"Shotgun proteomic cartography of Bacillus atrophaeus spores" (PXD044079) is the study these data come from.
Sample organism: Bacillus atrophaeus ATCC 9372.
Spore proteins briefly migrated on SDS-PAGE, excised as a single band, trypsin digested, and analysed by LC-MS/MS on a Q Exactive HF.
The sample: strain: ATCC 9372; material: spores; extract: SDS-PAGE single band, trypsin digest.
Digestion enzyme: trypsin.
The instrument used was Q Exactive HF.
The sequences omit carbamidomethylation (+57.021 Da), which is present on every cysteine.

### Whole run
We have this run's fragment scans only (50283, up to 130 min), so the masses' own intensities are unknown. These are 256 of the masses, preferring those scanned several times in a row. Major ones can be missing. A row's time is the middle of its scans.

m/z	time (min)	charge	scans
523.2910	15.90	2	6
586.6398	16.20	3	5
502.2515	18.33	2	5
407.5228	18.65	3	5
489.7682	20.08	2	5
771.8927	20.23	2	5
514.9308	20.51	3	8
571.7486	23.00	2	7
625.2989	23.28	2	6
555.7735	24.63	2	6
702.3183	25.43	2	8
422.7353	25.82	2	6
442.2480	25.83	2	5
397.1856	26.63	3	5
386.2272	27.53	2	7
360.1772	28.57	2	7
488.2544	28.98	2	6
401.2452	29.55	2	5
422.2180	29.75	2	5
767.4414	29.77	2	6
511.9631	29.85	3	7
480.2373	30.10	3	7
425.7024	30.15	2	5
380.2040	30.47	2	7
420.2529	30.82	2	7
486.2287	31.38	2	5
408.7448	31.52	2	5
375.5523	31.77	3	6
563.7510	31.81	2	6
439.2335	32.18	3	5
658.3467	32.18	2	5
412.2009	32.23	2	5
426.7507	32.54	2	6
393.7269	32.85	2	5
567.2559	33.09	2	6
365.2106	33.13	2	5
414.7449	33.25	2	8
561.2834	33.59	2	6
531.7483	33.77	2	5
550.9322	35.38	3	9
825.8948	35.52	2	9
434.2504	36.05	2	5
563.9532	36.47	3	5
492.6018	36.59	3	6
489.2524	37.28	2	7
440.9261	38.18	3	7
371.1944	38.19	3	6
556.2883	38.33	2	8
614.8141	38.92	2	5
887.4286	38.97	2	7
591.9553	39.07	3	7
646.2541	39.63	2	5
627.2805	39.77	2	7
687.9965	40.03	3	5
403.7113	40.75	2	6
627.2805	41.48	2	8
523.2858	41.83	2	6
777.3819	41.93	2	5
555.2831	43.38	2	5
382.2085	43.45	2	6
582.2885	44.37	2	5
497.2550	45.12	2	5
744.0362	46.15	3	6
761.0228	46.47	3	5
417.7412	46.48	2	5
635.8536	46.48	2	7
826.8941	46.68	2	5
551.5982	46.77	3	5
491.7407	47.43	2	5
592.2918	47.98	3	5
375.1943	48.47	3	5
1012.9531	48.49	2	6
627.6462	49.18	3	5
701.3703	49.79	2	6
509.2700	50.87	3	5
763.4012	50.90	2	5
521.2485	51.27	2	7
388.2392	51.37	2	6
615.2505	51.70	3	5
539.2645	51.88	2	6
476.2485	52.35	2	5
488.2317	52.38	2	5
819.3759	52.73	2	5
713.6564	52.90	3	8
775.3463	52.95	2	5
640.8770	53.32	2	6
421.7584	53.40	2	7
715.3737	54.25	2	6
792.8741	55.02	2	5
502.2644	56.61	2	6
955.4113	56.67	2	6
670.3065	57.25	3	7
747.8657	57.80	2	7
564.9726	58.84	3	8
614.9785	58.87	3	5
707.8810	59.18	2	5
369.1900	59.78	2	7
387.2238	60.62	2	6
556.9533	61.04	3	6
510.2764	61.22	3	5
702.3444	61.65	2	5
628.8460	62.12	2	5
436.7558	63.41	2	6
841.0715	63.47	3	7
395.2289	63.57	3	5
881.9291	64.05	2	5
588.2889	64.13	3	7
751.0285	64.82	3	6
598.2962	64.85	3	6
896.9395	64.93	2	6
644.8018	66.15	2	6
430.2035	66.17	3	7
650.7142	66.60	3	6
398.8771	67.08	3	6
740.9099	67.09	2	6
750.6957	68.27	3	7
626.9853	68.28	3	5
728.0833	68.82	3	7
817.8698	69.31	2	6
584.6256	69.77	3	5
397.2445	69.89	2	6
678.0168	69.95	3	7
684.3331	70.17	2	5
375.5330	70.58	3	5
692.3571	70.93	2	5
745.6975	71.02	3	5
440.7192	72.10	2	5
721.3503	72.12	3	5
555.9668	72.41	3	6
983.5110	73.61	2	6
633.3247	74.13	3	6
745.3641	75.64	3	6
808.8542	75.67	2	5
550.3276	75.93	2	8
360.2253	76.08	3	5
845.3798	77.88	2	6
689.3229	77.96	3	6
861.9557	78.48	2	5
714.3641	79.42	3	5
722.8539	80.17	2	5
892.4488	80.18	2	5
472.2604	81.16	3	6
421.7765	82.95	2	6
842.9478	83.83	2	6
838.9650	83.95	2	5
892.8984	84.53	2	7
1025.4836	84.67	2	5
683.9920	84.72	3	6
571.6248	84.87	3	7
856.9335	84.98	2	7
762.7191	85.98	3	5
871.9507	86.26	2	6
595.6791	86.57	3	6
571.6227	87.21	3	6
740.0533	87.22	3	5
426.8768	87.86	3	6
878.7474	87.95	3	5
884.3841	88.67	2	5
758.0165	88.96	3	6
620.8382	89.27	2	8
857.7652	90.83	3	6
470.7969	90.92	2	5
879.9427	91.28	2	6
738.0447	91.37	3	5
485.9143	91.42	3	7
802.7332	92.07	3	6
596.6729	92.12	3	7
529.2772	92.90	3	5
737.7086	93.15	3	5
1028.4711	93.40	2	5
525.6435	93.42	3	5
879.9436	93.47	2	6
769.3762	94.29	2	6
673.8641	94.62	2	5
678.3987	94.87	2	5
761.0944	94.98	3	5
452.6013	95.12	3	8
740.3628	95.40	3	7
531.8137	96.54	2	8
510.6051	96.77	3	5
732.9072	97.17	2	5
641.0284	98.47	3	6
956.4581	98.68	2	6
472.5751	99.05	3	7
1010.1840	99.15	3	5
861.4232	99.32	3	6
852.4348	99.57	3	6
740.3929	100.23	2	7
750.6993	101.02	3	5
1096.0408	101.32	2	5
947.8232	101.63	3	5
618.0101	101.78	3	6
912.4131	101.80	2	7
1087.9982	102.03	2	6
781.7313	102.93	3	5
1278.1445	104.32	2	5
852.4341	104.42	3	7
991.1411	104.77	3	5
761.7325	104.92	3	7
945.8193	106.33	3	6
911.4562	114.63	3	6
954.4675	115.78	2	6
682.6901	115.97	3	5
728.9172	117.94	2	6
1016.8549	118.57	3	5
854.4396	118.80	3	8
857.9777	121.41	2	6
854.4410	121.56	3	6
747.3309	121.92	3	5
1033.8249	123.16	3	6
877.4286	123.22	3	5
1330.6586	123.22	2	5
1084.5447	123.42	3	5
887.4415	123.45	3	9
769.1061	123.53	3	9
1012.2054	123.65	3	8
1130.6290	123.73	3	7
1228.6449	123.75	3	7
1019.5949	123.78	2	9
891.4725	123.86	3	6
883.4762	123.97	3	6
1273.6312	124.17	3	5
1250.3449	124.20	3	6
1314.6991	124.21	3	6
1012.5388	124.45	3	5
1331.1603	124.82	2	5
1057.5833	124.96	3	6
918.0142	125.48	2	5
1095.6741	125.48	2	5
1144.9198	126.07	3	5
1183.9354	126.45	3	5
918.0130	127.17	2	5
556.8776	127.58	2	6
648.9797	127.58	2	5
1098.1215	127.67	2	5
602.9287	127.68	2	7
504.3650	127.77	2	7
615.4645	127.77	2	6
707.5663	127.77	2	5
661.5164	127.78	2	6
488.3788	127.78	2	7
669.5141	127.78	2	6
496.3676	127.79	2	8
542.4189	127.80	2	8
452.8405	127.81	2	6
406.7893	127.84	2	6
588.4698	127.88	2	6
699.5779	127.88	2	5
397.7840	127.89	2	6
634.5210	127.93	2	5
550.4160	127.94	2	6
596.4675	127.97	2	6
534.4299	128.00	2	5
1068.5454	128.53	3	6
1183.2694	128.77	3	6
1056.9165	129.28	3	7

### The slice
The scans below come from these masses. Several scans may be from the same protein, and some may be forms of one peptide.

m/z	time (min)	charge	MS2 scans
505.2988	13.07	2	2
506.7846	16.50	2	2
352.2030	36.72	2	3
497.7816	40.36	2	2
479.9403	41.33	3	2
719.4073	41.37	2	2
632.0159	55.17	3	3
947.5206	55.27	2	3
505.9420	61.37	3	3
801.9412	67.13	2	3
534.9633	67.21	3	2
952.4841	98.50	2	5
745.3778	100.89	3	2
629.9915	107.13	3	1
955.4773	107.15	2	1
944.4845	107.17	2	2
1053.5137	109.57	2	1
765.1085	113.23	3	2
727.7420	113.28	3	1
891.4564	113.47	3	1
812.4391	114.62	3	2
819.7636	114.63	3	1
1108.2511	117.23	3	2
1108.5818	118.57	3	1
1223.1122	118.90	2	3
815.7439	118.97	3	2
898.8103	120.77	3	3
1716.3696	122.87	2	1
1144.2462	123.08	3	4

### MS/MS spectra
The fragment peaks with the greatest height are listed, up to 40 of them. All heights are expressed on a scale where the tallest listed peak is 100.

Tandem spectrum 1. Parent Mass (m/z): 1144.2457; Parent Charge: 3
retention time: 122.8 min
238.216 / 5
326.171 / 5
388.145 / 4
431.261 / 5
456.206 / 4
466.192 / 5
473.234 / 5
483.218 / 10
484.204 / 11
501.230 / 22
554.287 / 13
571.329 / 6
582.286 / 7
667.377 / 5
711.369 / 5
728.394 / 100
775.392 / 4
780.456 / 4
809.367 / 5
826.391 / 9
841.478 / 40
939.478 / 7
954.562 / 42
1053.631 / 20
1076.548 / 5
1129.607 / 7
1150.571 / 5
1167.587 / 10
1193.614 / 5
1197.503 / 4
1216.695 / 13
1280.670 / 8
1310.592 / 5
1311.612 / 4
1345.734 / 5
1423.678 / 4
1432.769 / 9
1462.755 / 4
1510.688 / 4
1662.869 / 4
Interpreted peaks:
326.17 → internal PEV
388.15 → b4
431.26 → y4
473.23 → a5
483.22 → b5-H2O
484.20 → b5-NH3
501.23 → b5
582.29 → internal PAENAV
711.37 → y7-NH3
728.39 → y7
809.37 → b8-NH3
826.39 → b8
841.48 → y8
939.48 → b9
954.56 → y9
1053.63 → y10
1150.57 → b11-NH3
1167.59 → b11
1216.70 → y11
1280.67 → b12
1345.73 → y12
1432.77 → y13
1662.87 → y15-H2O
Shortlist:
* SADNLPEVLDILGGPSDGTFSEYVIIPAENAVK 90%

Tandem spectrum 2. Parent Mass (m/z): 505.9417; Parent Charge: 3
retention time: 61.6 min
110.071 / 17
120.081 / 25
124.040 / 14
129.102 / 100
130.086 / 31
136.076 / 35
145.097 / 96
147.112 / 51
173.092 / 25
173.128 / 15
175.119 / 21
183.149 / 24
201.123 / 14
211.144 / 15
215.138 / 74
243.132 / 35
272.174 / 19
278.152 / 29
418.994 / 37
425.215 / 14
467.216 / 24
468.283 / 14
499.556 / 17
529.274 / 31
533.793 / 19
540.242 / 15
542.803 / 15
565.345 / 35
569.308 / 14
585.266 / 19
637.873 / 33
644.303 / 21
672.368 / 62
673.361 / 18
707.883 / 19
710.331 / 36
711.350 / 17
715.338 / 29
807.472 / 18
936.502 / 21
Interpreted peaks:
110.07 → H immonium
120.08 → F immonium
129.10 → y1-H2O
130.09 → y1-NH3
145.10 → a2
147.11 → y1
173.09 → b2
278.15 → y2
672.37 → y11(2+)
707.88 → y12(2+)
Shortlist:
* TAGLNHRDLFLMK 90%

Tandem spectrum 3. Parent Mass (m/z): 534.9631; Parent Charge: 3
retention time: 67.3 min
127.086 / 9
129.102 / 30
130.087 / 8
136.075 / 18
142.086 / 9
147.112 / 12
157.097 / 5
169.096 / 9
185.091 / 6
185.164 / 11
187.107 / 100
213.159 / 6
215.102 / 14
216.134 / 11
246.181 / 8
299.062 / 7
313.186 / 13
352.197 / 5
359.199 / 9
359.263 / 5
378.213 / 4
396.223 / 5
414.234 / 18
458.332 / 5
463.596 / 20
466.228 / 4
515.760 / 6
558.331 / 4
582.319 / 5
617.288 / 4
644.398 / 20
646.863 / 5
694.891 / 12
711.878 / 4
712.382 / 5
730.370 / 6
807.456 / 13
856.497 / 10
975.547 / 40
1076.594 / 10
Interpreted peaks:
129.10 → y1-H2O
130.09 → y1-NH3
136.08 → Y immonium
147.11 → y1
157.10 → internal PS-CO
169.10 → internal PA
185.09 → internal PS
185.16 → internal VL-CO
187.11 → a2
213.16 → internal VL
215.10 → b2
216.13 → internal SK
246.18 → y2
313.19 → internal PSK
359.26 → y3
414.23 → internal PSKT
458.33 → y4
463.60 → y13(3+)
582.32 → internal PSKTPA
617.29 → internal PAYGEV
644.40 → y6
694.89 → y13(2+)
807.46 → y7
975.55 → y9
1076.59 → y10
Shortlist:
* DVPSKTPAYGEVLVK 99%

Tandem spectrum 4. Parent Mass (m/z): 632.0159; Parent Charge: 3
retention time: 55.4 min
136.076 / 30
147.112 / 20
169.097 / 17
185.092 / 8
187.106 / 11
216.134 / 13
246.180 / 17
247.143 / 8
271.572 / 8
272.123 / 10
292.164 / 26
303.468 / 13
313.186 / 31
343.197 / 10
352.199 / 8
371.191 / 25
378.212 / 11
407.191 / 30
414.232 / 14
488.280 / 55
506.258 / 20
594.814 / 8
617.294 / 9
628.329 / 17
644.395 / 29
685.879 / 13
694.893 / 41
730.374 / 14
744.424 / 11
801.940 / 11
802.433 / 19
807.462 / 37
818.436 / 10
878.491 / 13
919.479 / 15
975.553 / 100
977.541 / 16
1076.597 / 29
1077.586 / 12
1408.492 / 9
Relative to scan 3, the neutral mass is about 291.16 Da heavier. The peaks in common include that scan's y1, y2, y6, y7, y9, y10 and y13(2+). Shifted by that mass: scan 3's b2 to 506.26 (b4 here).
Interpreted peaks:
136.08 → Y immonium
147.11 → y1
169.10 → internal PA
185.09 → internal PS
216.13 → internal SK
246.18 → y2
292.16 → b2
313.19 → internal PSK
343.20 → internal KDV
407.19 → b3
414.23 → internal PSKT
488.28 → y9(2+)
506.26 → b4
617.29 → internal PAYGEV
644.40 → y6
685.88 → y13-H2O(2+)
694.89 → y13(2+)
744.42 → y14(2+)
801.94 → y15(2+)
807.46 → y7
818.44 → b7
878.49 → y8
919.48 → b8
975.55 → y9
1076.60 → y10
Shortlist:
* YKDVPSKTPAYGEVLVK 99%

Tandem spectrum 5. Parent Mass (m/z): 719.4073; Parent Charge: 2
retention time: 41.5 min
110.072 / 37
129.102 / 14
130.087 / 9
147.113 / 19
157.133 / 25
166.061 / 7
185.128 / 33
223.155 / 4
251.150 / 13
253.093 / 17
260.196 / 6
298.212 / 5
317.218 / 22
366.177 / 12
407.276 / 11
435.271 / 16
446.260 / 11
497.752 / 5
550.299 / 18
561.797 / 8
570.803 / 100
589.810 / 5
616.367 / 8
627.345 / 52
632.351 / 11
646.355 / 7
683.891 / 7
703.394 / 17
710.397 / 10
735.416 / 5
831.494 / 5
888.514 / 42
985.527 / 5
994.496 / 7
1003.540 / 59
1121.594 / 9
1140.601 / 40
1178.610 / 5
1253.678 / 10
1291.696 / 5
Interpreted peaks:
110.07 → H immonium
129.10 → y1-H2O
130.09 → y1-NH3
147.11 → y1
157.13 → a2
185.13 → b2
223.16 → internal IH-CO
251.15 → internal IH
253.09 → internal HD
260.20 → y2
298.21 → b3
317.22 → y3
366.18 → internal IHD
407.28 → a4
435.27 → b4
446.26 → y4
550.30 → b5
561.80 → y11-H2O(2+)
570.80 → y11(2+)
589.81 → b12(2+)
616.37 → y6
627.35 → y12(2+)
646.36 → b13(2+)
683.89 → y13(2+)
703.39 → y7
710.40 → p-H2O(2+)
735.42 → b7
831.49 → y8
888.51 → y9
985.53 → y10-H2O
1003.54 → y10
1121.59 → b11
1140.60 → y11
1178.61 → b12
1253.68 → y12
1291.70 → b13
Shortlist:
* AIIHDGKSGIEGLK 99%

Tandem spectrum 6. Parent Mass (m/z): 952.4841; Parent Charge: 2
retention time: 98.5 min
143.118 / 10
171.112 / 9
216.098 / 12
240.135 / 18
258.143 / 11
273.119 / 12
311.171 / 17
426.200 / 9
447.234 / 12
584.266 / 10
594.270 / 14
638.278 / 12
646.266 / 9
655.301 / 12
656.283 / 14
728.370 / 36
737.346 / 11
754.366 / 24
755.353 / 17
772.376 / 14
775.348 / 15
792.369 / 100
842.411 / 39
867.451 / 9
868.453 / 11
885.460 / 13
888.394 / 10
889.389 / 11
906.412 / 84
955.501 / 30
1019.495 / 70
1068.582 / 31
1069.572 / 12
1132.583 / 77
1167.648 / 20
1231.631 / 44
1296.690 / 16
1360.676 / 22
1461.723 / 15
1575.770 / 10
Interpreted peaks:
143.12 → a2
171.11 → b2
216.10 → internal NT
240.14 → b3-H2O
258.14 → b3
273.12 → internal SAN
311.17 → b4-H2O
426.20 → b5-NH3
447.23 → y3
594.27 → y4
646.27 → internal PTM[+15.9949]NW
655.30 → b7-H2O
656.28 → b7-NH3
728.37 → y6-CH4SO
754.37 → b8-H2O
755.35 → b8-NH3
772.38 → b8
775.35 → y6-NH3
792.37 → y6
842.41 → y7-CH4SO
867.45 → b9-H2O
868.45 → b9-NH3
885.46 → b9
888.39 → y7-H2O
889.39 → y7-NH3
906.41 → y7
955.50 → y8-CH4SO
1019.50 → y8
1068.58 → y9-CH4SO
1132.58 → y9
1167.65 → y10-CH4SO
1231.63 → y10
1296.69 → y11-CH4SO
1360.68 → y11
1461.72 → y12
1575.77 → y13
Shortlist:
* GLSANTEVIINPTM[+15.9949]NWK 99%

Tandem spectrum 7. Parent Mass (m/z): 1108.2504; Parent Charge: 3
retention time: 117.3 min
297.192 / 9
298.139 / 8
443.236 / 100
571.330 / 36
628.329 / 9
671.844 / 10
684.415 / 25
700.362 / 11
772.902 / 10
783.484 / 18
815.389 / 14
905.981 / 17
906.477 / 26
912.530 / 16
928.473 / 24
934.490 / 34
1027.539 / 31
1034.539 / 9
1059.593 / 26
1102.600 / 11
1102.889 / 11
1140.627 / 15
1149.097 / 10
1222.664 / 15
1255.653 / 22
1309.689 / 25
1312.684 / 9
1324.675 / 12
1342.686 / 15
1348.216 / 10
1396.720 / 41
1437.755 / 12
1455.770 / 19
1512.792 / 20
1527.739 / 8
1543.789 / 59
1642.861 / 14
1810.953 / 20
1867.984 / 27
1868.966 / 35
Interpreted peaks:
298.14 → b3-NH3
443.24 → y4
571.33 → y5
628.33 → b12(2+)
671.84 → b13(2+)
684.42 → y6
700.36 → b7
783.48 → y7
815.39 → b8
905.98 → y16(2+)
906.48 → y16(2+) isotope
912.53 → y8
928.47 → b9
934.49 → y17(2+)
1027.54 → b10
1034.54 → y19(2+)
1059.59 → y9
1140.63 → b11
1222.66 → y10
1255.65 → b12
1309.69 → y11
1324.68 → b13-H2O
1342.69 → b13
1396.72 → y12
1437.76 → b14-H2O
1455.77 → b14
1512.79 → b15
1543.79 → y13
1642.86 → y14
1810.95 → y16
1867.98 → y17
Shortlist:
* SLNGEKADIVLDSIGPAVFSSYFEVLKPNGR 99%

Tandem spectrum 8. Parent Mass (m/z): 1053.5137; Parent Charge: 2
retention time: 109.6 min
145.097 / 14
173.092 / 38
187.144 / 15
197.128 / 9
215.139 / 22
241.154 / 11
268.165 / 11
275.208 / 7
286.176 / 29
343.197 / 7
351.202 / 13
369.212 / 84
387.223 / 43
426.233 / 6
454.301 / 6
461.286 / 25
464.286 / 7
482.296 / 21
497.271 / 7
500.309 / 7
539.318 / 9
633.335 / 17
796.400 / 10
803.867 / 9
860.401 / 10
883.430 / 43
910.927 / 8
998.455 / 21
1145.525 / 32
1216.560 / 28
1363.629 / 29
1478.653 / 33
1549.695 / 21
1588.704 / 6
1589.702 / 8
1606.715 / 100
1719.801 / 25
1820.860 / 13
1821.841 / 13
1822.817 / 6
Interpreted peaks:
145.10 → a2
173.09 → b2
187.14 → internal LT-CO
197.13 → internal LT-H2O
215.14 → internal LT
268.17 → b3-H2O
275.21 → y2
286.18 → b3
343.20 → internal TIGA
369.21 → b4-H2O
387.22 → b4
461.29 → y3
482.30 → b5-H2O
500.31 → b5
539.32 → b6-H2O
633.34 → y5
796.40 → y6
803.87 → y14(2+)
860.40 → y15(2+)
883.43 → y7
910.93 → y16(2+)
998.46 → y8
1145.53 → y9
1216.56 → y10
1363.63 → y11
1478.65 → y12
1549.70 → y13
1588.70 → y14-H2O
1589.70 → y14-NH3
1606.72 → y14
1719.80 → y15
1820.86 → y16
Shortlist:
* TALTIGADFAFDSYGDWKK 99%

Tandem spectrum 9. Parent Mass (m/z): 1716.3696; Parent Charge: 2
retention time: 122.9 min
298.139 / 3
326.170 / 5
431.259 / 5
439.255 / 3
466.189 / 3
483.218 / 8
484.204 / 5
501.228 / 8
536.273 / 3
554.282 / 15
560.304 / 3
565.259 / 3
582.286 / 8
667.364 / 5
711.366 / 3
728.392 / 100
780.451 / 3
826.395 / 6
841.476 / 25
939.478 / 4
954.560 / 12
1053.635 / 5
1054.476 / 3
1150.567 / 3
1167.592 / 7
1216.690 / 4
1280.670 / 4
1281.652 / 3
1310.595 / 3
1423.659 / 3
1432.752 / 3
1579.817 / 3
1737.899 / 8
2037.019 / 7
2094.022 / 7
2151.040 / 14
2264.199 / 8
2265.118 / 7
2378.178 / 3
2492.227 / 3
Interpreted peaks:
298.14 → internal PAE
326.17 → internal PEV
431.26 → y4
439.26 → internal LPEV
483.22 → b5-H2O
484.20 → b5-NH3
501.23 → b5
554.28 → internal PEVLD
560.30 → y5
582.29 → internal PAENAV
667.36 → internal PEVLDI
711.37 → y7-NH3
728.39 → y7
826.40 → b8
841.48 → y8
939.48 → b9
954.56 → y9
1053.64 → y10
1150.57 → b11-NH3
1167.59 → b11
1216.69 → y11
1280.67 → b12
1432.75 → y13
1579.82 → y14
1737.90 → y16
2037.02 → y19
2094.02 → y20
2151.04 → y21
2492.23 → y24
Shortlist:
* SADNLPEVLDILGGPSDGTFSEYVIIPAENAVK selected as M+1 99%

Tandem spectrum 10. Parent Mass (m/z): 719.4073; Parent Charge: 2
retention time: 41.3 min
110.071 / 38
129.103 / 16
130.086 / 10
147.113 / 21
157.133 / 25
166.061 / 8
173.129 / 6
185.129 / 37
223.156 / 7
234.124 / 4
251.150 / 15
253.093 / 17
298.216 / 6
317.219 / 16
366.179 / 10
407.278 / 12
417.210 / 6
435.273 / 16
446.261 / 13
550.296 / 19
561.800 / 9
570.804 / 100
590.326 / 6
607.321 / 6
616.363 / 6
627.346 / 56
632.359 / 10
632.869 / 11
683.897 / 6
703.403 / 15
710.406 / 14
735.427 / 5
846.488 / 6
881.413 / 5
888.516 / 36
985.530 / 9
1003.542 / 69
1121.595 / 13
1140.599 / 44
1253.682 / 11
The same precursor as scan 5 and at about the same time. Shared peaks include that scan's y7, y9, y10, y11, y11(2+), y12, y12(2+) and y13(2+).
Interpreted peaks:
110.07 → H immonium
129.10 → y1-H2O
130.09 → y1-NH3
147.11 → y1
157.13 → a2
185.13 → b2
223.16 → internal IH-CO
251.15 → internal IH
253.09 → internal HD
298.22 → b3
317.22 → y3
366.18 → internal IHD
407.28 → a4
435.27 → b4
446.26 → y4
550.30 → b5
561.80 → y11-H2O(2+)
570.80 → y11(2+)
607.32 → b6
616.36 → y6
627.35 → y12(2+)
683.90 → y13(2+)
703.40 → y7
710.41 → p-H2O(2+)
888.52 → y9
985.53 → y10-H2O
1003.54 → y10
1121.60 → b11
1140.60 → y11
1253.68 → y12
Shortlist:
* AIIHDGKSGIEGLK 99%

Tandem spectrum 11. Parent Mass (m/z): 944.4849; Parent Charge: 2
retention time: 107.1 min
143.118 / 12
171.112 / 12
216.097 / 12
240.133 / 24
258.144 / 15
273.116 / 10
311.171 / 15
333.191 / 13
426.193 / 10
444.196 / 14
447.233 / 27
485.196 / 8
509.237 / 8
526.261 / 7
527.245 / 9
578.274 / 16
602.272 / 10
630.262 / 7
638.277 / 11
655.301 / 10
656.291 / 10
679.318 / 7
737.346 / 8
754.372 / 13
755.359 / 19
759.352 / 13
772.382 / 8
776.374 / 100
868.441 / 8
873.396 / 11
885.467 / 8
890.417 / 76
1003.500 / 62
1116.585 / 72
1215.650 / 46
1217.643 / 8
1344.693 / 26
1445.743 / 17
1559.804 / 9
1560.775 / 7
Against scan 6, the neutral mass is about 16.00 Da lighter. The peaks in common include scan 6's b2, b3, b8, b9 and y3. Shifted by that mass: that scan's y4 to 578.27, y6 to 776.37, y7 to 890.42, y8 to 1003.50, y9 to 1116.59.
Interpreted peaks:
143.12 → a2
171.11 → b2
216.10 → internal NT
240.13 → b3-H2O
258.14 → b3
273.12 → internal SAN
311.17 → b4-H2O
333.19 → y2
426.19 → b5-NH3
447.23 → y3
526.26 → b6-H2O
527.25 → b6-NH3
578.27 → y4
655.30 → b7-H2O
656.29 → b7-NH3
679.32 → y5
754.37 → b8-H2O
755.36 → b8-NH3
759.35 → y6-NH3
772.38 → b8
776.37 → y6
868.44 → b9-NH3
873.40 → y7-NH3
885.47 → b9
890.42 → y7
1003.50 → y8
1116.59 → y9
1215.65 → y10
1344.69 → y11
1445.74 → y12
Shortlist:
* GLSANTEVIINPTMNWK 99%

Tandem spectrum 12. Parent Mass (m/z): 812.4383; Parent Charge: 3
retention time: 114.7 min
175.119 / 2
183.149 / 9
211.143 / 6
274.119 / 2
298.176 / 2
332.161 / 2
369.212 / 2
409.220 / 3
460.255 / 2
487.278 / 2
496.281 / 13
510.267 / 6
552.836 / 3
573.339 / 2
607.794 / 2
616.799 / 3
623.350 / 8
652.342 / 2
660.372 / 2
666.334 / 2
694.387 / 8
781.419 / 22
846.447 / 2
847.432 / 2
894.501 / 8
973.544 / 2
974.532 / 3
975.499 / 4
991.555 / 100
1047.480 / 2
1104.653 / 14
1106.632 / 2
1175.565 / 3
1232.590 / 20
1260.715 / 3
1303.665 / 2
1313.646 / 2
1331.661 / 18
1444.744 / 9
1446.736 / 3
Interpreted peaks:
175.12 → y1
183.15 → internal LP-CO
211.14 → internal LP
274.12 → internal SW
298.18 → internal PLS
332.16 → internal PAY
369.21 → internal PLSA
409.22 → y3
460.26 → b4
487.28 → y9-H2O(2+)
496.28 → y9(2+)
510.27 → y4
573.34 → b5
607.79 → b11-H2O(2+)
616.80 → b11(2+)
623.35 → y5
660.37 → b6
666.33 → b12(2+)
694.39 → y6
781.42 → y7
846.45 → b7
894.50 → y8
973.54 → y9-H2O
974.53 → y9-NH3
975.50 → b8
991.56 → y9
1175.57 → b10
1232.59 → b11
1303.67 → a12
1313.65 → b12-H2O
1331.66 → b12
1444.74 → b13
Shortlist:
* KPAYLSWEEAGVLPLSALTAYR 99%

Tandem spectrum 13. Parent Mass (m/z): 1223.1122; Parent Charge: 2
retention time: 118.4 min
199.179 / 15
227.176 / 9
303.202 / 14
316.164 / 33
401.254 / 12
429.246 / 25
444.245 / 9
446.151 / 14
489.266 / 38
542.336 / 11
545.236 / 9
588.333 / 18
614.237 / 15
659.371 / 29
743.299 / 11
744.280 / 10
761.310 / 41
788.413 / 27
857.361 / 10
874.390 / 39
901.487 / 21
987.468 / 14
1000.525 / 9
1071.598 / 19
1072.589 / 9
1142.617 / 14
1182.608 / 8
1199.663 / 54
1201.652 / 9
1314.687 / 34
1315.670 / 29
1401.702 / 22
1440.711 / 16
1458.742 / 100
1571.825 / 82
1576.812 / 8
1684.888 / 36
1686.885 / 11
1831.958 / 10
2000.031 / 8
Interpreted peaks:
199.18 → internal IL-CO
227.18 → internal IL
303.20 → y3
316.16 → internal PAF
429.25 → internal PAFI
446.15 → b4
489.27 → y5
542.34 → internal PAFIL
588.33 → y6
614.24 → b6
659.37 → y7
743.30 → b7-H2O
744.28 → b7-NH3
761.31 → b7
788.41 → y8
857.36 → b8-NH3
874.39 → b8
901.49 → y9
987.47 → b9
1000.53 → y21(2+)
1071.60 → y11
1199.66 → y13
1314.69 → y14
1401.70 → y15
1440.71 → y16-H2O
1458.74 → y16
1571.83 → y17
1684.89 → y18
1831.96 → y19
2000.03 → y21
Shortlist:
* SENDPAFILGSDGAGIIEAVGEGVK 99%

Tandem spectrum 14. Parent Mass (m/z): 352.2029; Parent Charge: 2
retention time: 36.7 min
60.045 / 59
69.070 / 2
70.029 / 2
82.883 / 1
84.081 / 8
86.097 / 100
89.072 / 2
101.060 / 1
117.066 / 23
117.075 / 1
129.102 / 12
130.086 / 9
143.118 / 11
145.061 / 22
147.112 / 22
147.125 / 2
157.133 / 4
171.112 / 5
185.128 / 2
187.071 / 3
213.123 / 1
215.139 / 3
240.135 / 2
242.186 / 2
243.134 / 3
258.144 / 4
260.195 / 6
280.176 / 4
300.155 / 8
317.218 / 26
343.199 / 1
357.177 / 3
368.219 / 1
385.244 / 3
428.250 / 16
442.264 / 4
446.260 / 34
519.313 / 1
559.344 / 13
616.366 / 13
Against scan 5, this peptide measures about 734.41 Da lighter. Shared peaks include that scan's y1, y2, y3, y4 and y6.
Interpreted peaks:
60.05 → a1
84.08 → K-NH3 immonium
86.10 → L/I immonium
117.07 → a2
129.10 → y1-H2O
130.09 → y1-NH3
143.12 → internal GI-CO
145.06 → b2
147.11 → y1
171.11 → internal GI
187.07 → internal EG
215.14 → internal IE-CO
240.14 → b3-H2O
242.19 → y2-H2O
243.13 → internal IE
258.14 → b3
260.20 → y2
280.18 → y5(2+)
300.16 → internal GIE
317.22 → y3
343.20 → p-H2O(2+)
357.18 → internal GIEG
428.25 → y4-H2O
446.26 → y4
559.34 → y5
616.37 → y6
Shortlist:
* SGIEGLK 99%

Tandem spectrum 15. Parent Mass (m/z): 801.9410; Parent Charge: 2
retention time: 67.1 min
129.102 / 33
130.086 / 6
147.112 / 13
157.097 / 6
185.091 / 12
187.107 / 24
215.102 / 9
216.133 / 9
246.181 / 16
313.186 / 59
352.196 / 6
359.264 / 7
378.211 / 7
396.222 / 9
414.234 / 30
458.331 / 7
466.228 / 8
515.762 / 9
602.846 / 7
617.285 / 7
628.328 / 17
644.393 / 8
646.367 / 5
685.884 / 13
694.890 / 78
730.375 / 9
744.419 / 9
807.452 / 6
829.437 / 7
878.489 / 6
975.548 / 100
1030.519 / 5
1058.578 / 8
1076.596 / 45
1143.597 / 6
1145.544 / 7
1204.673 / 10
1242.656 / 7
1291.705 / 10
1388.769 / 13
The same neutral mass as scan 3, at another charge and at about the same time. Shared peaks include scan 3's y2, y3, y4, y6, y7, y9, y10 and y13(2+).
Interpreted peaks:
129.10 → y1-H2O
130.09 → y1-NH3
147.11 → y1
157.10 → internal PS-CO
185.09 → internal PS
187.11 → a2
215.10 → b2
216.13 → internal SK
246.18 → y2
313.19 → internal PSK
359.26 → y3
414.23 → internal PSKT
458.33 → y4
602.85 → y11(2+)
628.33 → b6
644.39 → y6
646.37 → y12(2+)
685.88 → y13-H2O(2+)
694.89 → y13(2+)
744.42 → y14(2+)
807.45 → y7
878.49 → y8
975.55 → y9
1058.58 → y10-H2O
1076.60 → y10
1145.54 → b11
1204.67 → y11
1291.71 → y12
1388.77 → y13
Shortlist:
* DVPSKTPAYGEVLVK 99%

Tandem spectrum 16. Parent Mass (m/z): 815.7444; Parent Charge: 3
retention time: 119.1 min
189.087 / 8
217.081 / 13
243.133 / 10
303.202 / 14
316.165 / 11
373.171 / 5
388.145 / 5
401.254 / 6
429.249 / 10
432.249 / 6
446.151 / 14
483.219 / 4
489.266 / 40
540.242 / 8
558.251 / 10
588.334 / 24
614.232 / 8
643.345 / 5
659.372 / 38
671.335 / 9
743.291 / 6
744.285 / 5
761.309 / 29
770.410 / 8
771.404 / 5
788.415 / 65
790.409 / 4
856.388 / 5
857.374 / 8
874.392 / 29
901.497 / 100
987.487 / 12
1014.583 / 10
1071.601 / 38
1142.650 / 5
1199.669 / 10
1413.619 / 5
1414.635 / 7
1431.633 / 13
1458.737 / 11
The same neutral mass as scan 13, at another charge. The peaks in common include scan 13's y5, y6, y7, y8, y9, y11, y13 and y16.
Interpreted peaks:
189.09 → a2
217.08 → b2
243.13 → internal IE
303.20 → y3
316.17 → internal PAF
373.17 → internal LGSD
429.25 → internal PAFI
432.25 → y4
446.15 → b4
489.27 → y5
588.33 → y6
659.37 → y7
743.29 → b7-H2O
744.29 → b7-NH3
761.31 → b7
770.41 → y8-H2O
788.42 → y8
856.39 → b8-H2O
857.37 → b8-NH3
874.39 → b8
901.50 → y9
1014.58 → y10
1071.60 → y11
1142.65 → y12
1199.67 → y13
1413.62 → b15-H2O
1431.63 → b15
1458.74 → y16
Shortlist:
* SENDPAFILGSDGAGIIEAVGEGVK 99%

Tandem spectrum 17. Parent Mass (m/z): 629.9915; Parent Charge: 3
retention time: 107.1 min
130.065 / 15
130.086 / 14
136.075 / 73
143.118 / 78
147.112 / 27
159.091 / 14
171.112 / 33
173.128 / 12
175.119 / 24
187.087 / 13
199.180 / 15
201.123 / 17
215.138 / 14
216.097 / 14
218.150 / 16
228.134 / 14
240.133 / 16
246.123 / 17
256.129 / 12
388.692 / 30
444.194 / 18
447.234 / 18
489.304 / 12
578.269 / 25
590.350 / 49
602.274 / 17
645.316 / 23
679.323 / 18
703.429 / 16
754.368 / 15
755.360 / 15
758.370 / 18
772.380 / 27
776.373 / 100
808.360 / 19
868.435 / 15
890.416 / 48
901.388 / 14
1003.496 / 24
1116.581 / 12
The same neutral mass as scan 11, in a different charge state and at about the same time. The peaks in common include scan 11's b8, y3, y4, y5, y6, y7, y8 and y9.
Interpreted peaks:
130.09 → y1-NH3
143.12 → a2
147.11 → y1
159.09 → W immonium
171.11 → b2
173.13 → internal LS-CO
201.12 → internal LS
216.10 → internal NT
228.13 → internal IN
240.13 → b3-H2O
388.69 → y6(2+)
447.23 → y3
578.27 → y4
679.32 → y5
754.37 → b8-H2O
755.36 → b8-NH3
772.38 → b8
776.37 → y6
868.44 → b9-NH3
890.42 → y7
1003.50 → y8
1116.58 → y9
Shortlist:
* GLSANTEVIINPTMNWK 99%

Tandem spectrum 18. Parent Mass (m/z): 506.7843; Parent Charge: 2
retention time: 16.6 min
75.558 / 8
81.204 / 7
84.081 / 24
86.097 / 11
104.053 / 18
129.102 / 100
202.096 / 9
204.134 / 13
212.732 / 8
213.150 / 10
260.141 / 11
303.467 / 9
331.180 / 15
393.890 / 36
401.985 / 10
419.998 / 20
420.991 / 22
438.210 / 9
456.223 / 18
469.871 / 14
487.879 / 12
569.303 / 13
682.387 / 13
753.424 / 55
Interpreted peaks:
84.08 → K-NH3 immonium
86.10 → L/I immonium
104.05 → M immonium
129.10 → y1-H2O
204.13 → y2
260.14 → b2
331.18 → b3
438.21 → y4-H2O
456.22 → y4
569.30 → y5
682.39 → y6
753.42 → y7
Shortlist:
* MKAIIHDGK 99%

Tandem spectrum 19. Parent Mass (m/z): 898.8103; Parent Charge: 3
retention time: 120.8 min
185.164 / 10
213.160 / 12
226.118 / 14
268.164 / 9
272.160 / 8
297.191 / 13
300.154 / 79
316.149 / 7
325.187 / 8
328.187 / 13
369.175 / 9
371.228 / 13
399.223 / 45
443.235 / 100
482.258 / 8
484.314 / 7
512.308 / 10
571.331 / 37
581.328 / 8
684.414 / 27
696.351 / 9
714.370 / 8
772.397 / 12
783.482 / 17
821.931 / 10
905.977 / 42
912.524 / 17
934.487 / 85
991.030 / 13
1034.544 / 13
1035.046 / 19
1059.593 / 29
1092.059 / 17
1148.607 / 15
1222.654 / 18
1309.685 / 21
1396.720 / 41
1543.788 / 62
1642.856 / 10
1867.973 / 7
Relative to scan 7, the neutral mass is about 628.32 Da lighter. Shared peaks include that scan's y11, y12, y13, y14, y16(2+), y17, y17(2+) and y19(2+). Shifted by that mass: scan 7's b9 to 300.15 (b3 here), b10 to 399.22 (b4 here), b11 to 512.31 (b5 here), b13 to 714.37 (b7 here).
Interpreted peaks:
185.16 → internal IV-CO
213.16 → internal IV
226.12 → internal GPA
268.16 → internal IGP
272.16 → a3
300.15 → b3
316.15 → internal LDS
325.19 → internal GPAV
328.19 → internal DIV
371.23 → a4
399.22 → b4
443.24 → y4
484.31 → a5
512.31 → b5
571.33 → y5
684.41 → y6
696.35 → b7-H2O
714.37 → b7
772.40 → y13(2+)
783.48 → y7
821.93 → y14(2+)
905.98 → y16(2+)
912.52 → y8
934.49 → y17(2+)
991.03 → y18(2+)
1034.54 → y19(2+)
1035.05 → y19(2+) isotope
1059.59 → y9
1092.06 → y20(2+)
1148.61 → y21(2+)
1222.65 → y10
1309.69 → y11
1396.72 → y12
1543.79 → y13
1642.86 → y14
1867.97 → y17
Shortlist:
* ADIVLDSIGPAVFSSYFEVLKPNGR 99%

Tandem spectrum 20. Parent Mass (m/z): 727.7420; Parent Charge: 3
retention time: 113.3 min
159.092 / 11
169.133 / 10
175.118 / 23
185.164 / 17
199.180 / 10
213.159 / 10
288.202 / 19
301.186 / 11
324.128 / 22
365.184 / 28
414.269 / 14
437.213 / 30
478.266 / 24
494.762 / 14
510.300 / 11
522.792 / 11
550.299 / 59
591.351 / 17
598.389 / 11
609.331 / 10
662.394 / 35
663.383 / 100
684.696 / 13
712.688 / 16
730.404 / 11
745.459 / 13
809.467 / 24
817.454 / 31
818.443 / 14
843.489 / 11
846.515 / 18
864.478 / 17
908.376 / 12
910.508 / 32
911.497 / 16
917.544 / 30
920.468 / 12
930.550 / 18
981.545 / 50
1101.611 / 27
Interpreted peaks:
301.19 → y3-CH4SO
324.13 → b3
365.18 → y3
414.27 → y4-CH4SO
437.21 → b4
478.27 → y4
522.79 → b11(2+)
550.30 → b5
591.35 → y5
598.39 → y6-CH4SO
662.39 → y6
663.38 → b6
745.46 → y7-CH4SO
809.47 → y7
817.45 → b8
864.48 → y18-NH3(2+)
910.51 → y8
917.54 → y9-CH4SO
930.55 → b9
981.55 → y9
1101.61 → b12
Shortlist:
* GEHIIIPGIGGGVATFALLM[+15.9949]AK 99%

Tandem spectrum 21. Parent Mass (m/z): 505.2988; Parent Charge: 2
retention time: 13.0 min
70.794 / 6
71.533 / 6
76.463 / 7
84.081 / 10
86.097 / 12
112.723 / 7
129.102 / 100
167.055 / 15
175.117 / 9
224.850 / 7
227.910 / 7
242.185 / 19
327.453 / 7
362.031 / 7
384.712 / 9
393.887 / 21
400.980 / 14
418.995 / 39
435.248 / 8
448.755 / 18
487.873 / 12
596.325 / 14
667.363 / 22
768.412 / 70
Interpreted peaks:
84.08 → K-NH3 immonium
86.10 → L/I immonium
175.12 → y1
242.19 → b2
384.71 → y7(2+)
448.76 → y8(2+)
596.33 → y5
667.36 → y6
768.41 → y7
Shortlist:
* IKTAGLNHR 99%

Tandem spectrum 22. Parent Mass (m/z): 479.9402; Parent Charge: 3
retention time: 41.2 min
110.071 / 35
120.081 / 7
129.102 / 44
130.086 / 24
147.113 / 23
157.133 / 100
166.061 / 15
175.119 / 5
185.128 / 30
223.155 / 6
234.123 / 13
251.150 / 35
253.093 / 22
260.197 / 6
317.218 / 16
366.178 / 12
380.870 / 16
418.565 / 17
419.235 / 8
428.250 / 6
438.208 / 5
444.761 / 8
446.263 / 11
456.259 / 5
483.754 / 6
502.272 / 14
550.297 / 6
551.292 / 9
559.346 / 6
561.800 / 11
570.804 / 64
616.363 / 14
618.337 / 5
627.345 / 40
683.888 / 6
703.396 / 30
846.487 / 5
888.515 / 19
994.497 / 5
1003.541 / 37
The same neutral mass as scan 5, at another charge and at about the same time. Recurring here: that scan's y4, y6, y7, y9, y10, y11(2+), y12(2+) and y13(2+).
Interpreted peaks:
110.07 → H immonium
129.10 → y1-H2O
130.09 → y1-NH3
147.11 → y1
157.13 → a2
185.13 → b2
223.16 → internal IH-CO
251.15 → internal IH
253.09 → internal HD
260.20 → y2
317.22 → y3
366.18 → internal IHD
380.87 → y11(3+)
418.57 → y12(3+)
428.25 → y4-H2O
438.21 → internal HDGK
444.76 → y9(2+)
446.26 → y4
456.26 → y13(3+)
502.27 → y10(2+)
550.30 → b5
559.35 → y5
561.80 → y11-H2O(2+)
570.80 → y11(2+)
616.36 → y6
618.34 → y12-H2O(2+)
627.35 → y12(2+)
683.89 → y13(2+)
703.40 → y7
888.52 → y9
1003.54 → y10
Shortlist:
* AIIHDGKSGIEGLK 99%

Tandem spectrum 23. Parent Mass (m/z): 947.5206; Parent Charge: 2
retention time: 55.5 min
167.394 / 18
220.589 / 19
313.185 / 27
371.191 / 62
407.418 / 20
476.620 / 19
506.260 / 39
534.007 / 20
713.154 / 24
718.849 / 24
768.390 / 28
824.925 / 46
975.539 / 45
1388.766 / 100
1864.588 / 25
Compared with scan 15, the neutral mass is about 291.16 Da heavier. Recurring here: that scan's y9 and y13. Moved by the same mass: scan 15's b2 to 506.26 (b4 here).
Interpreted peaks:
313.19 → internal PSK
506.26 → b4
718.85 → b13(2+)
768.39 → b14(2+)
824.93 → b15(2+)
975.54 → y9
1388.77 → y13
Shortlist:
* YKDVPSKTPAYGEVLVK 90%

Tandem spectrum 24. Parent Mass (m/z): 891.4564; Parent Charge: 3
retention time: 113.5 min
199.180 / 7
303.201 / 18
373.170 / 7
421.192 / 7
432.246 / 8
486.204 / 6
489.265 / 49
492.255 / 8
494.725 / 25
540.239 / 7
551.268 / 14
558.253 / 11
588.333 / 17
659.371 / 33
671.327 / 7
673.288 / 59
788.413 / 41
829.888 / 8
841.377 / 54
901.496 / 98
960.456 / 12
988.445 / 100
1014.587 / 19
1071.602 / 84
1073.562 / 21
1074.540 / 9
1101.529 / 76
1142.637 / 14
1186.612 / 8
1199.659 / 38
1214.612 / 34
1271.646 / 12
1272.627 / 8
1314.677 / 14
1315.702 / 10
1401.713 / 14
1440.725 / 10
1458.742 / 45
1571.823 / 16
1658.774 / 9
Relative to scan 16, the neutral mass is about 227.14 Da heavier. Shared peaks include that scan's y7, y8, y9, y10, y11, y12, y13 and y16. Moved by the same mass: that scan's b4 to 673.29 (b6 here), b7 to 988.45 (b9 here), b8 to 1101.53 (b10 here), b15 to 1658.77 (b17 here).
Interpreted peaks:
303.20 → y3
373.17 → internal LGSD
421.19 → b8(2+)
432.25 → y4
489.27 → y5
494.73 → b9(2+)
551.27 → b10(2+)
588.33 → y6
659.37 → y7
671.33 → b13-NH3(2+)
673.29 → b6
788.41 → y8
829.89 → b17(2+)
841.38 → b8
901.50 → y9
960.46 → a9
988.45 → b9
1014.59 → y10
1071.60 → y11
1101.53 → b10
1142.64 → y12
1186.61 → a11
1199.66 → y13
1214.61 → b11
1314.68 → y14
1401.71 → y15
1440.73 → y16-H2O
1458.74 → y16
1571.82 → y17
1658.77 → b17
Shortlist:
* ARSENDPAFILGSDGAGIIEAVGEGVK 99%

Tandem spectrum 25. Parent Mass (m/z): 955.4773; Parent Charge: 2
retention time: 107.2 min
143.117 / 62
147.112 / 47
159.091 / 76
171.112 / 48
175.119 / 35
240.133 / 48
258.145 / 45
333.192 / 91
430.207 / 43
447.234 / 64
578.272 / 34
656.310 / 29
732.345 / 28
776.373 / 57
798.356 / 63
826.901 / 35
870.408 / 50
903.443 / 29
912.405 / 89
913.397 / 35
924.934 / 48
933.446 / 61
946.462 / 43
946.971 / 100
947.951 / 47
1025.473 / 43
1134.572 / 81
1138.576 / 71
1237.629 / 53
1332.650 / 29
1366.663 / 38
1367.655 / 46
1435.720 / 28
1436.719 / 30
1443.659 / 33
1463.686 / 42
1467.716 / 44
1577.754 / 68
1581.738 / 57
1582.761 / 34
Interpreted peaks: none
Shortlist: no confident match

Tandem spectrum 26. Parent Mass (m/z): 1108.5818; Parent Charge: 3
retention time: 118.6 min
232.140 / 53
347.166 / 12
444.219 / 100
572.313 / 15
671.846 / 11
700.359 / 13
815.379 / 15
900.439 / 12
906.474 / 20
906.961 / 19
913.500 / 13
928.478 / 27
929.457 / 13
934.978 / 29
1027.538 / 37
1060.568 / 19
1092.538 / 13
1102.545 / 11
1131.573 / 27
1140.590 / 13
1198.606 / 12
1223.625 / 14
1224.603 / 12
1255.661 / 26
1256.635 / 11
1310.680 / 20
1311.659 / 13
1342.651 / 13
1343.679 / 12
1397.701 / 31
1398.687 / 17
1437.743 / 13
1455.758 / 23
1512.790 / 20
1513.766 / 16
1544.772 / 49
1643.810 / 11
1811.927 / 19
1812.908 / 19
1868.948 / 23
Compared with scan 7, the neutral mass is about 0.99 Da heavier. Recurring here: that scan's b7, b8, b9, b10, b12, b13(2+), b14 and b15. Shifted by that mass: that scan's y4 to 444.22, y5 to 572.31, y9 to 1060.57, y11 to 1310.68, y12 to 1397.70.
Interpreted peaks:
232.14 → y2
347.17 → y3
444.22 → y4
572.31 → y5
671.85 → b13(2+)
700.36 → b7
815.38 → b8
906.47 → y16(2+)
913.50 → y8
928.48 → b9
934.98 → y17(2+)
1027.54 → b10
1060.57 → y9
1092.54 → y20(2+)
1140.59 → y21-NH3(2+)
1198.61 → y22(2+)
1223.63 → y10
1255.66 → b12
1310.68 → y11
1311.66 → b25-NH3(2+)
1397.70 → y12
1437.74 → b14-H2O
1455.76 → b14
1512.79 → b15
1544.77 → y13
1811.93 → y16
1868.95 → y17
Shortlist:
* SLNGEKADIVLDSIGPAVFSSYFEVLKPN[+0.9840]GR 99%

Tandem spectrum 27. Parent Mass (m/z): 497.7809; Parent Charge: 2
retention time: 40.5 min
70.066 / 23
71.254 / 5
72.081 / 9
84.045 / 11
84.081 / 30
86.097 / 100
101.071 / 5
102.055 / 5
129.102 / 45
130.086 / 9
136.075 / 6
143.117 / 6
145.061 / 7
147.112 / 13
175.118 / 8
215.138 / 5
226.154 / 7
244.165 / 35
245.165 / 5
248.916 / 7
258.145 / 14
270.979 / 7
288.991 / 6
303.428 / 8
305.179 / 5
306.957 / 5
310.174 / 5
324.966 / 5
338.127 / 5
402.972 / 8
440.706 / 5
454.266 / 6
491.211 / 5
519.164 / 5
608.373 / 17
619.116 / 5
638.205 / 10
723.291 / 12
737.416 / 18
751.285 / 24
Against scan 14, the neutral mass is about 291.16 Da heavier. Recurring here: scan 14's b2, b3 and y1. Shifted by that mass: scan 14's y3 to 608.37 (y5 here), y4 to 737.42 (y6 here).
Interpreted peaks:
84.05 → E-H2O immonium
84.08 → K-NH3 immonium
86.10 → L/I immonium
102.06 → E immonium
129.10 → y1-H2O
130.09 → y1-NH3
136.08 → Y immonium
145.06 → b2
147.11 → y1
258.15 → b3
310.17 → y2
454.27 → y8(2+)
608.37 → y5
737.42 → y6
Shortlist:
* SGIEGLKYK 99%

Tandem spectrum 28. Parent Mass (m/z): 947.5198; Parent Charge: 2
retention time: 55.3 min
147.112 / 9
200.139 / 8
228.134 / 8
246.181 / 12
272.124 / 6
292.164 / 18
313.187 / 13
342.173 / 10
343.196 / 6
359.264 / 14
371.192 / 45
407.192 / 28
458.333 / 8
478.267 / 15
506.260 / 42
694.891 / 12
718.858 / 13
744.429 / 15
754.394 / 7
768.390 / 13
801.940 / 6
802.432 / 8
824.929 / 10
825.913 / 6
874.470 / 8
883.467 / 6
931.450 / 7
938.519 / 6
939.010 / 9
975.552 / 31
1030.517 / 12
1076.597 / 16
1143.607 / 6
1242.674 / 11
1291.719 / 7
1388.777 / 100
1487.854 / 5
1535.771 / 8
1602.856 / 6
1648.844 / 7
The same neutral mass as scan 4, in a different charge state and at about the same time. Recurring here: that scan's b4, y1, y2, y9, y10, y13(2+), y14(2+) and y15(2+).
Interpreted peaks:
147.11 → y1
246.18 → y2
292.16 → b2
313.19 → internal PSK
343.20 → internal KDV
359.26 → y3
407.19 → b3
458.33 → y4
478.27 → a4
506.26 → b4
694.89 → y13(2+)
718.86 → b13(2+)
744.43 → y14(2+)
768.39 → b14(2+)
801.94 → y15(2+)
824.93 → b15(2+)
874.47 → b16(2+)
938.52 → p-H2O(2+)
939.01 → p-NH3(2+)
975.55 → y9
1076.60 → y10
1291.72 → y12
1388.78 → y13
1487.85 → y14
1535.77 → b14
1602.86 → y15
1648.84 → b15
Shortlist:
* YKDVPSKTPAYGEVLVK 99%

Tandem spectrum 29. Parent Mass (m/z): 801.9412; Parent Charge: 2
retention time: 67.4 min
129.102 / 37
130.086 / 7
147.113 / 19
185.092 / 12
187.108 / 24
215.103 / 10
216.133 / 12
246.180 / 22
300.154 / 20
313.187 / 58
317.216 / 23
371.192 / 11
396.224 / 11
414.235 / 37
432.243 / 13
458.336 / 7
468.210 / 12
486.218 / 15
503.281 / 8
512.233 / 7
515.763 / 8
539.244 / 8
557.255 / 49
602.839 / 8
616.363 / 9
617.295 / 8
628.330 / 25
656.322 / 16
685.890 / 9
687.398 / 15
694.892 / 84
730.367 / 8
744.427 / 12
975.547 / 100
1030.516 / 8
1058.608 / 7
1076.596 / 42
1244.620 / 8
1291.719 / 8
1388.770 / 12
Same neutral mass as scan 3, at another charge and at about the same time. Shared peaks include that scan's b2, y1, y2, y4, y9, y10 and y13(2+).
Interpreted peaks:
129.10 → y1-H2O
130.09 → y1-NH3
147.11 → y1
185.09 → internal PS
187.11 → a2
215.10 → b2
216.13 → internal SK
246.18 → y2
313.19 → internal PSK
414.24 → internal PSKT
458.34 → y4
617.30 → internal PAYGEV
628.33 → b6
685.89 → y13-H2O(2+)
694.89 → y13(2+)
744.43 → y14(2+)
975.55 → y9
1076.60 → y10
1244.62 → b12
1291.72 → y12
1388.77 → y13
Shortlist:
* DVPSKTPAYGEVLVK 99%

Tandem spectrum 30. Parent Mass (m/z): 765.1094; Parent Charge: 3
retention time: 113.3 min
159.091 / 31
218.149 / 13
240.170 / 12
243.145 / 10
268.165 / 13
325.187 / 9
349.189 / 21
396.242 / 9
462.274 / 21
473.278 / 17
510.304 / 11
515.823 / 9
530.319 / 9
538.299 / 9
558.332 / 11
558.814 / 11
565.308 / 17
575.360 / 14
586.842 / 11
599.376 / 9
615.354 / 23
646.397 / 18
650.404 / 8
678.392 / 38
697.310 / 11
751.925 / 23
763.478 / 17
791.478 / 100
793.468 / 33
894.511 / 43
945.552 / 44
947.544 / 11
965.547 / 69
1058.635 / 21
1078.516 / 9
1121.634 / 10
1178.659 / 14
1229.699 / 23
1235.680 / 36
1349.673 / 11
Interpreted peaks:
218.15 → y2
268.17 → internal IPG
325.19 → internal PGIG
349.19 → y3
396.24 → b7(2+)
462.27 → y4
473.28 → b9(2+)
558.33 → b11(2+)
565.31 → b5
575.36 → y5
586.84 → b12(2+)
615.35 → b13(2+)
646.40 → y6
678.39 → b6
751.93 → y16(2+)
763.48 → a7
791.48 → b7
793.47 → y7
894.51 → y8
945.55 → b9
947.54 → y9-H2O
965.55 → y9
1058.64 → b10
1121.63 → y11
1178.66 → y12
1229.70 → b13
1235.68 → y13
Shortlist:
* KGEHIIIPGIGGGVATFALLMAK 99%

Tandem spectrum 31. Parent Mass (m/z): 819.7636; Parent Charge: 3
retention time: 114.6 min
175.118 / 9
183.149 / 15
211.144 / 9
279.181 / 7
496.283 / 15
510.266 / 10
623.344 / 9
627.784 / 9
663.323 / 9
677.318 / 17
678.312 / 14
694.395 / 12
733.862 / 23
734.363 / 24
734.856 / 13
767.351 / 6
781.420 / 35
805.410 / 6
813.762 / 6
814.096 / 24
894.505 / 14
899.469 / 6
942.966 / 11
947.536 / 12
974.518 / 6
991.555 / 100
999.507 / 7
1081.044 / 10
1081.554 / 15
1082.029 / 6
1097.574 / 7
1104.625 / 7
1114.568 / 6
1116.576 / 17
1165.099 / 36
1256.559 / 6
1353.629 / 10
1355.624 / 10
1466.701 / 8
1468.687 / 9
Against scan 12, the neutral mass is about 21.98 Da heavier. Recurring here: that scan's y1, y4, y5, y6, y7, y8, y9 and y9(2+). Moved by the same mass, divided by the ion's charge: scan 12's b11(2+) to 627.78, b12 to 1353.63, b12(2+) to 677.32, b13 to 1466.70.
Interpreted peaks:
175.12 → y1
183.15 → internal LP-CO
211.14 → internal LP
279.18 → b3-H2O
496.28 → y9(2+)
510.27 → y4
623.34 → y5
627.78 → b11(2+)
677.32 → b12(2+)
694.40 → y6
733.86 → b13(2+)
734.36 → b13(2+) isotope
781.42 → y7
813.76 → p-H2O(3+)
814.10 → p-NH3(3+)
894.51 → y8
899.47 → y16(2+)
942.97 → y17(2+)
974.52 → b18(2+)
991.56 → y9
999.51 → y18(2+)
1081.04 → y19(2+)
1081.55 → y19(2+) isotope
1104.63 → y10
1116.58 → y20(2+)
1165.10 → y21(2+)
1353.63 → b12
1466.70 → b13
Shortlist:
* KPAYLSWEEAGVLPLSALTAYR, carrying a sodium ion in place of a proton (+21.982 Da) at an undetermined site 90%

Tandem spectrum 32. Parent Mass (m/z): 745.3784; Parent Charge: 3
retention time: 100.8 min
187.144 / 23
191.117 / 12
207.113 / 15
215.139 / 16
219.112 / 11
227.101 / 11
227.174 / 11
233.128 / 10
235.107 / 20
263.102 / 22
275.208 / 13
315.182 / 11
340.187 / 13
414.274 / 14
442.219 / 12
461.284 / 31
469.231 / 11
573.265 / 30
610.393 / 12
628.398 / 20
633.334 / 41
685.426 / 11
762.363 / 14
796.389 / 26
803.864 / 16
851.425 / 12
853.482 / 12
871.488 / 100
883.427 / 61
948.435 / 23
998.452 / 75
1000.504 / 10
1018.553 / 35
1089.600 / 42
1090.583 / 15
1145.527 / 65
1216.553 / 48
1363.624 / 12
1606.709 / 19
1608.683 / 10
Compared with scan 8, this peptide measures about 128.10 Da heavier. Recurring here: that scan's y6, y7, y8, y9, y10, y11, y14 and y14(2+). Moved by the same mass: that scan's b3 to 414.27 (b4 here), b5 to 628.40 (b6 here).
Interpreted peaks:
187.14 → internal LT-CO
191.12 → internal FA-CO
215.14 → internal LT
219.11 → internal FA
235.11 → internal DF-CO
263.10 → internal DF
275.21 → y2
315.18 → internal WK
414.27 → b4
442.22 → y7(2+)
461.28 → y3
573.27 → y9(2+)
610.39 → b6-H2O
628.40 → b6
633.33 → y5
685.43 → b7
796.39 → y6
803.86 → y14(2+)
853.48 → b9-H2O
871.49 → b9
883.43 → y7
998.45 → y8
1018.55 → b10
1089.60 → b11
1145.53 → y9
1216.55 → y10
1363.62 → y11
1606.71 → y14
Shortlist:
* KTALTIGADFAFDSYGDWKK 99%

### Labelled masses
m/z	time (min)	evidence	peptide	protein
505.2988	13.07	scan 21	IKTAGLNHR	Oxidoreductase (A0ABN3Z8R7)
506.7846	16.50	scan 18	MKAIIHDGK	Oxidoreductase (A0ABN3Z8R7)
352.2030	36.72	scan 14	SGIEGLK	Oxidoreductase (A0ABN3Z8R7)
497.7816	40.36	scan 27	SGIEGLKYK	Oxidoreductase (A0ABN3Z8R7)
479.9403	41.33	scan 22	AIIHDGKSGIEGLK	Oxidoreductase (A0ABN3Z8R7)
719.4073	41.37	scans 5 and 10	AIIHDGKSGIEGLK	Oxidoreductase (A0ABN3Z8R7)
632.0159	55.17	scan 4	YKDVPSKTPAYGEVLVK	Oxidoreductase (A0ABN3Z8R7)
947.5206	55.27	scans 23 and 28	YKDVPSKTPAYGEVLVK	Oxidoreductase (A0ABN3Z8R7)
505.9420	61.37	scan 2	TAGLNHRDLFLMK	Oxidoreductase (A0ABN3Z8R7)
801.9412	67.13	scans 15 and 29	DVPSKTPAYGEVLVK	Oxidoreductase (A0ABN3Z8R7)
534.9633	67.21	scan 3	DVPSKTPAYGEVLVK	Oxidoreductase (A0ABN3Z8R7)
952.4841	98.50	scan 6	GLSANTEVIINPTM[+15.9949]NWK	Oxidoreductase (A0ABN3Z8R7)
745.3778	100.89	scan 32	KTALTIGADFAFDSYGDWKK	Oxidoreductase (A0ABN3Z8R7)
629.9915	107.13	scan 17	GLSANTEVIINPTMNWK	Oxidoreductase (A0ABN3Z8R7)
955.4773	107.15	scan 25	unlabelled	-
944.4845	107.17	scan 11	GLSANTEVIINPTMNWK	Oxidoreductase (A0ABN3Z8R7)
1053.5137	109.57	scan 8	TALTIGADFAFDSYGDWKK	Oxidoreductase (A0ABN3Z8R7)
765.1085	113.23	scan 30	KGEHIIIPGIGGGVATFALLMAK	Oxidoreductase (A0ABN3Z8R7)
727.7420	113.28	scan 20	GEHIIIPGIGGGVATFALLM[+15.9949]AK	Oxidoreductase (A0ABN3Z8R7)
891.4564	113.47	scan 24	ARSENDPAFILGSDGAGIIEAVGEGVK	Oxidoreductase (A0ABN3Z8R7)
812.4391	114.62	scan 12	KPAYLSWEEAGVLPLSALTAYR	Oxidoreductase (A0ABN3Z8R7)
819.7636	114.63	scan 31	KPAYLSWEEAGVLPLSALTAYR plus a sodium ion in place of a proton (+21.982 Da), site not determined	Oxidoreductase (A0ABN3Z8R7)
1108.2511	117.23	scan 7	SLNGEKADIVLDSIGPAVFSSYFEVLKPNGR	Oxidoreductase (A0ABN3Z8R7)
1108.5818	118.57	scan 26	SLNGEKADIVLDSIGPAVFSSYFEVLKPN[+0.9840]GR	Oxidoreductase (A0ABN3Z8R7)
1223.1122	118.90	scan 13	SENDPAFILGSDGAGIIEAVGEGVK	Oxidoreductase (A0ABN3Z8R7)
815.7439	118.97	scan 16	SENDPAFILGSDGAGIIEAVGEGVK	Oxidoreductase (A0ABN3Z8R7)
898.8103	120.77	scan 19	ADIVLDSIGPAVFSSYFEVLKPNGR	Oxidoreductase (A0ABN3Z8R7)
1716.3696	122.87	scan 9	SADNLPEVLDILGGPSDGTFSEYVIIPAENAVK selected as M+1	Oxidoreductase (A0ABN3Z8R7)
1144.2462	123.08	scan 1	SADNLPEVLDILGGPSDGTFSEYVIIPAENAVK	Oxidoreductase (A0ABN3Z8R7)

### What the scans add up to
- Scans 1, 2, 3, 4, 5, 6, 7, 8, 9, 10, 11, 12, 13, 14, 15, 16, 17, 18, 19, 20, 21, 22, 23, 24, 26, 27, 28, 29, 30, 31 and 32: 19 peptides of Oxidoreductase (BATR1942_07305, A0ABN3Z8R7). These scans cover residues 1-147, 157-179 and 196-246 of its 329 residues.